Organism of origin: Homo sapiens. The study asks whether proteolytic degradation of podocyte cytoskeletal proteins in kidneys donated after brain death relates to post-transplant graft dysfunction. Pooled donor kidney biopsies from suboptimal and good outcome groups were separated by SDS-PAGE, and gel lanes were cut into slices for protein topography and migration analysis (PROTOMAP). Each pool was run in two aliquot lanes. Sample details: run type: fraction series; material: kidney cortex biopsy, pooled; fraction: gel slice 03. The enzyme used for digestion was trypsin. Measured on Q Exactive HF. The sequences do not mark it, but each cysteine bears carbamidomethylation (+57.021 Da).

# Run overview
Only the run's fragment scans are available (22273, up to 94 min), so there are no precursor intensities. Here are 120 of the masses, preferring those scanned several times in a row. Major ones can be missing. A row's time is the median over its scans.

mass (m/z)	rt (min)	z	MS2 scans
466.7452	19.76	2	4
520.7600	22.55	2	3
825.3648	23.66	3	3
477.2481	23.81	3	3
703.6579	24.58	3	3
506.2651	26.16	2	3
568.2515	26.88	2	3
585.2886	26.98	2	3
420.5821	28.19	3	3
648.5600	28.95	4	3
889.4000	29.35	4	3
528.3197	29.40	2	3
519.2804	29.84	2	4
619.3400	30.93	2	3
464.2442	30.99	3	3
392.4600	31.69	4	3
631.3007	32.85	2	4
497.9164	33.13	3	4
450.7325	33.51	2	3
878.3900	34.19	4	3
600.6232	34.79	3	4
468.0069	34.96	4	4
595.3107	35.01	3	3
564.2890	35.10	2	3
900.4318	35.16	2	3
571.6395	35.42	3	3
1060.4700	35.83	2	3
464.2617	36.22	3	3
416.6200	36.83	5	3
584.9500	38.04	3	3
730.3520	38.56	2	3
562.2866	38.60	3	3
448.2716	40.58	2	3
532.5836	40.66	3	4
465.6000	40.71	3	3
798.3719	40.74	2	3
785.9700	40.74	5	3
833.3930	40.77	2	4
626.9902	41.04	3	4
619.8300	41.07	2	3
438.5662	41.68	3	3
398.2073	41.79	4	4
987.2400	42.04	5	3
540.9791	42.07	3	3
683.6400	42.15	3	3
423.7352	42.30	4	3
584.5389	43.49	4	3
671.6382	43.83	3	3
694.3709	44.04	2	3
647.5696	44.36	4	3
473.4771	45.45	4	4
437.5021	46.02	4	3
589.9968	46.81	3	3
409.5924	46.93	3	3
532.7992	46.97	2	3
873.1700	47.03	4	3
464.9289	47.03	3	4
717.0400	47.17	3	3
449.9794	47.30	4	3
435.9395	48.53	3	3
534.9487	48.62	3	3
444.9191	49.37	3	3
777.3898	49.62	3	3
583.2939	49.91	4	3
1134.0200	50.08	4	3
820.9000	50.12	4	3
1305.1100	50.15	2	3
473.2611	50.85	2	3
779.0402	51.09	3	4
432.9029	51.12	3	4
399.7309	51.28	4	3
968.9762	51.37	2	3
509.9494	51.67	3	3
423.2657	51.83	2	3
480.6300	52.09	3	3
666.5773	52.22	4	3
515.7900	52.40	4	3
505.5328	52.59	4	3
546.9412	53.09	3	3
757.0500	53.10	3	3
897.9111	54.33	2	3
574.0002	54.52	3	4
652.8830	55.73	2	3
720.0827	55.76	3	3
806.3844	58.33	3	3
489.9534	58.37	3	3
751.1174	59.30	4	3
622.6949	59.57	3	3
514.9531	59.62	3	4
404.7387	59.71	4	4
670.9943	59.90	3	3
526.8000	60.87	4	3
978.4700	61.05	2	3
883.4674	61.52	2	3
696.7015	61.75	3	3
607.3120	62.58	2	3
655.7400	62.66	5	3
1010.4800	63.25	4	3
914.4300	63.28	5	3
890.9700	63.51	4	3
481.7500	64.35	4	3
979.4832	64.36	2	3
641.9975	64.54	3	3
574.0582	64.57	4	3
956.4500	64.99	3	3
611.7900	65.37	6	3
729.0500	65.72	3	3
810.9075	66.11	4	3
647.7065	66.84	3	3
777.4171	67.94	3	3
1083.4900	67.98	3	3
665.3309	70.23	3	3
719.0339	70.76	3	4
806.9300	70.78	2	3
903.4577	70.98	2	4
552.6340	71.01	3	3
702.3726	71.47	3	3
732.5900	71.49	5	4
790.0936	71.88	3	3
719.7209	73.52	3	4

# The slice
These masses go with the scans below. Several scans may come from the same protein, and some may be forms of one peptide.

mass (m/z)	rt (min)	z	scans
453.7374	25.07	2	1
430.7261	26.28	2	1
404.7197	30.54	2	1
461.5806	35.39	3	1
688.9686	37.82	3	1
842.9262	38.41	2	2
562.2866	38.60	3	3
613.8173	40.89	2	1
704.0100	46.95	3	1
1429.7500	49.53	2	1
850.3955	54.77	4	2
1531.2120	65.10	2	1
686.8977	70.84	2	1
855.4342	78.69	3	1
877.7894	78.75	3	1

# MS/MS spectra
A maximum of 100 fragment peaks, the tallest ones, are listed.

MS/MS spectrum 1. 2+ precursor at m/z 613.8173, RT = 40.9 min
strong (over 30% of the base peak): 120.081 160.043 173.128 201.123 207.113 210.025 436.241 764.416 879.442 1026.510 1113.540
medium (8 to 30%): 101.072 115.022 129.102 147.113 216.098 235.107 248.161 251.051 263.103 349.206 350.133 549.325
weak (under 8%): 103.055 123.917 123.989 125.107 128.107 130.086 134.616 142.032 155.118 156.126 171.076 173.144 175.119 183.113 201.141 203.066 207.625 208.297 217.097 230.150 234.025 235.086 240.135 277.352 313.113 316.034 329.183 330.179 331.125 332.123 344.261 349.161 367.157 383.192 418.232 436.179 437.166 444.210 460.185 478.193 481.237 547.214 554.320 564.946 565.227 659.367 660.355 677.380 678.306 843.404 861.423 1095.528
Annotated peaks:
| m/z | ion |
|---|---|
| 147.113 | y1 |
| 248.161 | y2 |
| 349.206 | y3 |
| 436.241 | y4 |
| 549.325 | y5 |
| 677.380 | y6 |
| 764.416 | y7 |
| 879.442 | y8 |
| 1026.510 | y9 |
| 1113.540 | y10 |
| 201.123 | b2 |
| 678.306 | b6 |
| 129.102 | y1-H2O |
| 130.086 | y1-NH3 |
| 230.150 | y2-H2O |
| 418.232 | y4-H2O |
| 659.367 | y6-H2O |
| 660.355 | y6-NH3 |
| 861.423 | y8-H2O |
| 1095.528 | y10-H2O |
| 183.113 | b2-H2O |
| 330.179 | b3-H2O |
| 173.128 | a2 |
| 203.066 | internal DS |
| 207.113 | internal SF-CO |
| 216.098 | internal SQ |
| 217.097 | internal SF-H2O |
| 235.107 | internal SF |
| 263.103 | internal FD |
| 313.113 | internal DSQ-H2O |
| 329.183 | internal SQI |
| 331.125 | internal DSQ |
| 332.123 | internal SFD-H2O |
| 350.133 | internal SFD |
| 437.166 | internal SFDS |
| 444.210 | internal DSQI |
| 478.193 | internal FDSQ |
| 101.072 | immonium Q |
| 120.081 | immonium F |
Matches: {"ISFDSQISTTK": "confident"}
Protein: Laminin subunit alpha-5 (LAMA5, O15230)

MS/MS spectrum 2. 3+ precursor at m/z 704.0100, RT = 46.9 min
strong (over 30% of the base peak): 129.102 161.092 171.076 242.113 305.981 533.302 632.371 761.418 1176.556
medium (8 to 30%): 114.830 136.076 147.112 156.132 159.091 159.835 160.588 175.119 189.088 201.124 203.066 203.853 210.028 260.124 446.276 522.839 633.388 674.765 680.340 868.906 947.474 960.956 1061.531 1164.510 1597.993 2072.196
Annotated peaks: -
Matches: none found

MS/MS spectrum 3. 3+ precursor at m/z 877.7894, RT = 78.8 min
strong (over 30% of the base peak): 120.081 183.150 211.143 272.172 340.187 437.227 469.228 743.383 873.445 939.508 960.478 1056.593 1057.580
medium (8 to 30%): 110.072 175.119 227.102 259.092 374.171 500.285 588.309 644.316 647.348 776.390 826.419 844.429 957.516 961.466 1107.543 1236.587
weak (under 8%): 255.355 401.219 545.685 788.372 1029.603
Annotated peaks:
| m/z | ion |
|---|---|
| 175.119 | y1 |
| 272.172 | y2 |
| 401.219 | y3 |
| 500.285 | y4 |
| 647.348 | y5 |
| 776.390 | y6 |
| 873.445 | y7 |
| 437.227 | y7^2 |
| 960.478 | y8 |
| 1107.543 | y9 |
| 1236.587 | y10 |
| 644.316 | b5 |
| 743.383 | b6 |
| 844.429 | b7 |
| 957.516 | b8 |
| 1056.593 | b9 |
| 826.419 | b7-H2O |
| 939.508 | b8-H2O |
| 183.150 | internal PI-CO |
| 211.143 | internal PI |
| 227.102 | internal PE |
| 259.092 | internal EE |
| 340.187 | internal PIE |
| 374.171 | internal PEF |
| 469.228 | internal PIEE |
| 110.072 | immonium H |
| 120.081 | immonium F |
Matches: {"[Acetyl]-FFLHGVTLVPIEEFSPEFVEPR": "probable"}
Protein: Laminin subunit alpha-5 (LAMA5, O15230)

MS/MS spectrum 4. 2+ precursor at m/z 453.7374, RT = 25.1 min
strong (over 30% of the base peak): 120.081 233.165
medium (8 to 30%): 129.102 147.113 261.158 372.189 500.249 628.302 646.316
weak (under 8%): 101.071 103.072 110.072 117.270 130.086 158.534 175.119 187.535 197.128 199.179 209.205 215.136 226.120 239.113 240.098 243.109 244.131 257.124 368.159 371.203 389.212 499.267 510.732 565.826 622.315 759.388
Annotated peaks:
| m/z | ion |
|---|---|
| 147.113 | y1 |
| 389.212 | y3 |
| 759.388 | y6 |
| 261.158 | b2 |
| 646.316 | b5 |
| 129.102 | y1-H2O |
| 130.086 | y1-NH3 |
| 244.131 | y2-NH3 |
| 371.203 | y3-H2O |
| 372.189 | b3-H2O |
| 500.249 | b4-H2O |
| 628.302 | b5-H2O |
| 233.165 | a2 |
| 243.109 | internal QN |
| 257.124 | internal QQ |
| 101.071 | immonium Q |
| 120.081 | immonium F |
Matches: {"FLEQQNK": "likely"}
Protein: Keratin, type II cytoskeletal 8 (KRT8, P05787) (or a close relative), if the peptide is right

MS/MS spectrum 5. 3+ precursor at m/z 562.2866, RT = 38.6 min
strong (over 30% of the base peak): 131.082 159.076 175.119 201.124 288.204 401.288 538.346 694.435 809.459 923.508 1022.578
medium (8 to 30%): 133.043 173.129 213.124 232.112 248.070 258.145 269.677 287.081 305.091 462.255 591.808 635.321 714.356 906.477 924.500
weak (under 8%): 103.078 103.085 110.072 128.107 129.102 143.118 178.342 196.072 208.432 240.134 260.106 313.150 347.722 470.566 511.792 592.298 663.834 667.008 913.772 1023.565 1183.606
Annotated peaks:
| m/z | ion |
|---|---|
| 175.119 | y1 |
| 288.204 | y2 |
| 401.288 | y3 |
| 538.346 | y4 |
| 269.677 | y4^2 |
| 694.435 | y6 |
| 347.722 | y6^2 |
| 809.459 | y7 |
| 923.508 | y8 |
| 462.255 | y8^2 |
| 1022.578 | y9 |
| 511.792 | y9^2 |
| 591.808 | y10^2 |
| 635.321 | y11^2 |
| 663.834 | y12^2 |
| 714.356 | y13^2 |
| 159.076 | b2 |
| 258.145 | b3 |
| 906.477 | y8-NH3 |
| 240.134 | b3-H2O |
| 131.082 | a2 |
| 173.129 | internal VT-CO |
| 201.124 | internal VT |
| 232.112 | internal CV-CO |
| 248.070 | internal SC |
| 260.106 | internal CV |
| 287.081 | internal GSC-H2O |
| 305.091 | internal GSC |
| 110.072 | immonium H |
| 133.043 | immonium C(cam) |
Matches: {"SAVTGSCVNDGVHIIR": "confident"}
Protein: Cubilin (CUBN, O60494)

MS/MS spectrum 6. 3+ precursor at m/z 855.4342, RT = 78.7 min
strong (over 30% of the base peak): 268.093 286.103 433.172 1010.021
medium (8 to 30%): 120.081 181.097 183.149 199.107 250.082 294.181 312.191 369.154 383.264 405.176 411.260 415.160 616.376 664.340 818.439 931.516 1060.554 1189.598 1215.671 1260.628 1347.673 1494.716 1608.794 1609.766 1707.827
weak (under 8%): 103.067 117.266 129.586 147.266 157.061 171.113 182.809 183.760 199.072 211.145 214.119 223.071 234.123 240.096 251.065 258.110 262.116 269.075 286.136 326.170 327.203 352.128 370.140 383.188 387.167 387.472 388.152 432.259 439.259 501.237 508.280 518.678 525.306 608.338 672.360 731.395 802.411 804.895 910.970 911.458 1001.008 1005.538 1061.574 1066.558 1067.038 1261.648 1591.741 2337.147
Annotated peaks: -
Matches: none found

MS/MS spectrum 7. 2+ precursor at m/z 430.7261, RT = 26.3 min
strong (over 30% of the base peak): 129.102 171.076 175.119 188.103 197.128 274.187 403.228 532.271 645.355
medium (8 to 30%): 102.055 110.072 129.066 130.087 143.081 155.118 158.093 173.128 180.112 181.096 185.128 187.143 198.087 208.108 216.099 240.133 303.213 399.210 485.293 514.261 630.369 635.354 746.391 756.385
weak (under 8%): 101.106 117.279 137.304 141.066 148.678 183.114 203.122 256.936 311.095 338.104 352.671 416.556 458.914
Annotated peaks:
| m/z | ion |
|---|---|
| 175.119 | y1 |
| 274.187 | y2 |
| 403.228 | y3 |
| 532.271 | y4 |
| 645.355 | y5 |
| 216.099 | b2 |
| 158.093 | y1-NH3 |
| 514.261 | y4-H2O |
| 198.087 | b2-H2O |
| 188.103 | a2 |
| 102.055 | immonium E |
Matches: {"NTIEEVR": "confident"}
Protein: Extracellular calcium-sensing receptor (CASR, P41180)

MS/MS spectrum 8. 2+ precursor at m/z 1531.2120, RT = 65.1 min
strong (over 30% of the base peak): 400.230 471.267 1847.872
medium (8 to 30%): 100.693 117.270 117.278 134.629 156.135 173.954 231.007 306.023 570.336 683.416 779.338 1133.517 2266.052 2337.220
Annotated peaks:
| m/z | ion |
|---|---|
| 400.230 | y4 |
| 471.267 | y5 |
| 570.336 | y6 |
| 683.416 | y7 |
| 779.338 | b8-H2O |
Matches: {"GSFTSPGYPGTYPNNTYCEWVLVAPAGR": "possible"}
Protein: Cubilin (CUBN, O60494), if the peptide is right

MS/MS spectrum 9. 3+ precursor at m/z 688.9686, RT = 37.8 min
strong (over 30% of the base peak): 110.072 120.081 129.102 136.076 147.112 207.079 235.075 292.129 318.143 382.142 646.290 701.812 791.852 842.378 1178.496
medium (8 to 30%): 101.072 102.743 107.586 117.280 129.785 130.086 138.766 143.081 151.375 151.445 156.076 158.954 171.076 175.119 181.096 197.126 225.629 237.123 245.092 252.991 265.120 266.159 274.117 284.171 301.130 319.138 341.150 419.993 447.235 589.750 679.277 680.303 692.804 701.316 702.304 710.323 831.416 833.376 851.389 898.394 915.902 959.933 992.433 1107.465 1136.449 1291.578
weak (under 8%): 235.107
Annotated peaks:
| m/z | ion |
|---|---|
| 147.112 | y1 |
| 284.171 | y2 |
| 447.235 | y3 |
| 992.433 | y7 |
| 1107.465 | y8 |
| 1178.496 | y9 |
| 589.750 | y9^2 |
| 1291.578 | y10 |
| 646.290 | y10^2 |
| 710.323 | y11^2 |
| 791.852 | y12^2 |
| 842.378 | y13^2 |
| 915.902 | y14^2 |
| 235.075 | b2 |
| 382.142 | b3 |
| 129.102 | y1-H2O |
| 130.086 | y1-NH3 |
| 266.159 | y2-H2O |
| 701.316 | y11-H2O^2 |
| 701.812 | y11-NH3^2 |
| 833.376 | y13-H2O^2 |
| 171.076 | b2-CH4SO |
| 318.143 | b3-CH4SO |
| 207.079 | a2 |
| 235.107 | internal SF |
| 237.123 | internal TY-CO |
| 265.120 | internal TY |
| 292.129 | internal YQ |
| 301.130 | internal YH |
| 101.072 | immonium Q |
| 110.072 | immonium H |
| 120.081 | immonium F |
| 136.076 | immonium Y |
Matches: {"M[Oxidation]SFTYQIADCNRDYHK": "confident"}
Protein: Cubilin (CUBN, O60494)

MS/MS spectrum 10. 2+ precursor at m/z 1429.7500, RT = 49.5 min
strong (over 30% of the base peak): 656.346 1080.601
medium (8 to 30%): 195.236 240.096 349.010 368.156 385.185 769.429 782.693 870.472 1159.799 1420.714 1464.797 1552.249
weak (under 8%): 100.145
Annotated peaks:
| m/z | ion |
|---|---|
| 656.346 | y5 |
| 769.429 | y6 |
| 870.472 | y7 |
| 1080.601 | y9 |
| 1464.797 | y12 |
| 385.185 | b3 |
| 240.096 | b2-NH3 |
| 368.156 | b3-NH3 |
| 1420.714 | prec-NH3^2 |
Matches: {"QQQPLALTQQEQQQQPLTLPQQQR as its M+1 isotope": "likely"}
Protein: Extracellular calcium-sensing receptor (CASR, P41180), if the peptide is right

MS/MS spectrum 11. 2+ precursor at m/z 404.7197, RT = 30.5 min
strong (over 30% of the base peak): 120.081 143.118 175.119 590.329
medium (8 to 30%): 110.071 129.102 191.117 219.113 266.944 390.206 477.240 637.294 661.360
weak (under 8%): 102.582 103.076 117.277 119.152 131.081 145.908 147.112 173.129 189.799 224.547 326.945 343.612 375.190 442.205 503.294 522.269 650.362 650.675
Annotated peaks:
| m/z | ion |
|---|---|
| 175.119 | y1 |
| 390.206 | y3 |
| 477.240 | y4 |
| 590.329 | y5 |
| 661.360 | y6 |
| 219.113 | b2 |
| 191.117 | a2 |
| 120.081 | immonium F |
Matches: {"FALSSQR": "confident"}
Protein: Cadherin EGF LAG seven-pass G-type receptor 1 (CELSR1, Q9NYQ6)

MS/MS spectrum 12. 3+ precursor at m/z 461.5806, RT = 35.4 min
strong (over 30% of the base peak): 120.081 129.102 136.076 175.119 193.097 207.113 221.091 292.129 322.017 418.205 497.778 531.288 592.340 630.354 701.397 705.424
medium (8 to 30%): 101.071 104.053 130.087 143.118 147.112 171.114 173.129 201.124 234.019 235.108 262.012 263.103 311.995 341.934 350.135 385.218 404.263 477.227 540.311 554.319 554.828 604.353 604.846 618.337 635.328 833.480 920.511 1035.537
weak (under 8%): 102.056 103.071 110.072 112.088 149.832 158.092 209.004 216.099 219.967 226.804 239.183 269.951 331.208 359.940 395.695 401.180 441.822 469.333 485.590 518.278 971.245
Compared with scan 1, the neutral mass is about 156.10 Da heavier. Recurring here: scan 1's b2. Moved by the same mass: that scan's y2 to 404.263 (y3 here), y4 to 592.340 (y5 here), y5 to 705.424 (y6 here), y6 to 833.480 (y7 here), y7 to 920.511 (y8 here).
Annotated peaks:
| m/z | ion |
|---|---|
| 175.119 | y1 |
| 404.263 | y3 |
| 592.340 | y5 |
| 705.424 | y6 |
| 833.480 | y7 |
| 920.511 | y8 |
| 1035.537 | y9 |
| 518.278 | y9^2 |
| 635.328 | y11^2 |
| 201.124 | b2 |
| 158.092 | y1-NH3 |
| 173.129 | a2 |
| 350.135 | internal SFD |
| 101.071 | immonium Q |
| 112.088 | immonium R-NH3 |
| 120.081 | immonium F |
Matches: {"ISFDSQISTTKR": "confident"}
Protein: Laminin subunit alpha-5 (LAMA5, O15230)

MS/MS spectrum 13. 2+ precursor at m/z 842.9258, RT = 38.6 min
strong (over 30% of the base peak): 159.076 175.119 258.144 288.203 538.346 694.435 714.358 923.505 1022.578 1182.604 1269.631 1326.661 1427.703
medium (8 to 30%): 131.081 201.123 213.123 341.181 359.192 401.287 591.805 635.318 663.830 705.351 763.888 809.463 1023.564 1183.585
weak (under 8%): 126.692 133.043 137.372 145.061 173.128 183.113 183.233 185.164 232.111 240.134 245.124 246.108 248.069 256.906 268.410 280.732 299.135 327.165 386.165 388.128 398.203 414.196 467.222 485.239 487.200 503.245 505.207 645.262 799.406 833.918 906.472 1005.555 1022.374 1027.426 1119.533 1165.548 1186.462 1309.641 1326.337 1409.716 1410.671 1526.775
The same neutral mass as scan 5, in a different charge state and at about the same time. Recurring here: that scan's y6, y7, y8, y9, y10^2, y11^2, y12^2 and y13^2.
Annotated peaks:
| m/z | ion |
|---|---|
| 175.119 | y1 |
| 288.203 | y2 |
| 401.287 | y3 |
| 538.346 | y4 |
| 694.435 | y6 |
| 809.463 | y7 |
| 923.505 | y8 |
| 1022.578 | y9 |
| 1182.604 | y10 |
| 591.805 | y10^2 |
| 1269.631 | y11 |
| 635.318 | y11^2 |
| 1326.661 | y12 |
| 663.830 | y12^2 |
| 1427.703 | y13 |
| 714.358 | y13^2 |
| 1526.775 | y14 |
| 763.888 | y14^2 |
| 799.406 | y15^2 |
| 159.076 | b2 |
| 258.144 | b3 |
| 359.192 | b4 |
| 503.245 | b6 |
| 906.472 | y8-NH3 |
| 1005.555 | y9-NH3 |
| 1309.641 | y12-NH3 |
| 1410.671 | y13-NH3 |
| 705.351 | y13-H2O^2 |
| 240.134 | b3-H2O |
| 341.181 | b4-H2O |
| 398.203 | b5-H2O |
| 485.239 | b6-H2O |
| 645.262 | b7-H2O |
| 131.081 | a2 |
| 833.918 | prec-H2O^2 |
| 145.061 | internal GS |
| 173.128 | internal VT-CO |
| 183.113 | internal VT-H2O |
| 201.123 | internal VT |
| 246.108 | internal TGS |
| 248.069 | internal SC |
| 386.165 | internal VNDG |
| 133.043 | immonium C(cam) |
Matches: {"SAVTGSCVNDGVHIIR": "confident"}
Protein: Cubilin (CUBN, O60494)

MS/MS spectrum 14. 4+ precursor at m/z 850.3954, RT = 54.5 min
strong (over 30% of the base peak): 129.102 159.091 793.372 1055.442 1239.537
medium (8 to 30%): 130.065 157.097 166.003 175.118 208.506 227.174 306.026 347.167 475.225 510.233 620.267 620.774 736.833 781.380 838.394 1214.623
Annotated peaks:
| m/z | ion |
|---|---|
| 175.118 | y1 |
| 347.167 | y3 |
| 510.233 | y4 |
| 781.380 | y7 |
| 838.394 | y8 |
| 1055.442 | y10 |
| 1239.537 | y12 |
| 620.267 | y12^2 |
| 736.833 | b13^2 |
| 793.372 | b14^2 |
| 475.225 | b9-H2O^2 |
| 227.174 | internal II |
| 159.091 | immonium W |
| 620.774 | y12^2 M+1 |
Matches: {"FKSDSVTSDRGYEIIWTSSPSGCGGTLYGDR": "probable"}
Protein: Cubilin (CUBN, O60494)

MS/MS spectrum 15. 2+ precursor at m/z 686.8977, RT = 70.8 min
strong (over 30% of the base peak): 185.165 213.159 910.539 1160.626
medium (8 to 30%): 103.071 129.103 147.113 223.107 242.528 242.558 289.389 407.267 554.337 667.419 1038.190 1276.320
Annotated peaks:
| m/z | ion |
|---|---|
| 147.113 | y1 |
| 407.267 | y3 |
| 554.337 | y4 |
| 667.419 | y5 |
| 910.539 | y8 |
| 1160.626 | y10 |
| 213.159 | b2 |
| 129.103 | y1-H2O |
| 185.165 | a2 |
Matches: {"LVSYSGVLFFLK": "confident"}
Protein: Laminin subunit alpha-5 (LAMA5, O15230)

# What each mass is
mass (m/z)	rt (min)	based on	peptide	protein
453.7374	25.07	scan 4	FLEQQNK (uncertain)	KRT8 (or a close relative), if the peptide is right
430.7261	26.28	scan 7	NTIEEVR	CASR
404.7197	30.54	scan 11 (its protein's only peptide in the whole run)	FALSSQR	CELSR1 (rests on one peptide)
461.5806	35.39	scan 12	ISFDSQISTTKR	LAMA5
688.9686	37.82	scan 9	M[Oxidation]SFTYQIADCNRDYHK	CUBN
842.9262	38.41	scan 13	SAVTGSCVNDGVHIIR	CUBN
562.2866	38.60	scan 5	SAVTGSCVNDGVHIIR	CUBN
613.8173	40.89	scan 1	ISFDSQISTTK	LAMA5
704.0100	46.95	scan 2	unassigned	-
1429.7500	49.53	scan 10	QQQPLALTQQEQQQQPLTLPQQQR as its M+1 isotope (uncertain)	CASR, if the peptide is right
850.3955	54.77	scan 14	FKSDSVTSDRGYEIIWTSSPSGCGGTLYGDR	CUBN
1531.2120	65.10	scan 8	GSFTSPGYPGTYPNNTYCEWVLVAPAGR (uncertain)	CUBN, if the peptide is right
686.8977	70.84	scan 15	LVSYSGVLFFLK	LAMA5
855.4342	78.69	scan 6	unassigned	-
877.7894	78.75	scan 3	[Acetyl]-FFLHGVTLVPIEEFSPEFVEPR	LAMA5

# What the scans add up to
- Scans 1, 3, 12 and 15: 4 peptides of Laminin subunit alpha-5 (LAMA5, O15230). These scans cover residues 1182-1203, 2954-2965 and 2972-2983 of its 3695 residues.
- Scans 5, 9, 13 and 14: 3 peptides of Cubilin (CUBN, O60494). These scans cover residues 2971-2986, 3386-3401 and 3489-3519 of its 3623 residues. Scan 8 may belong here too.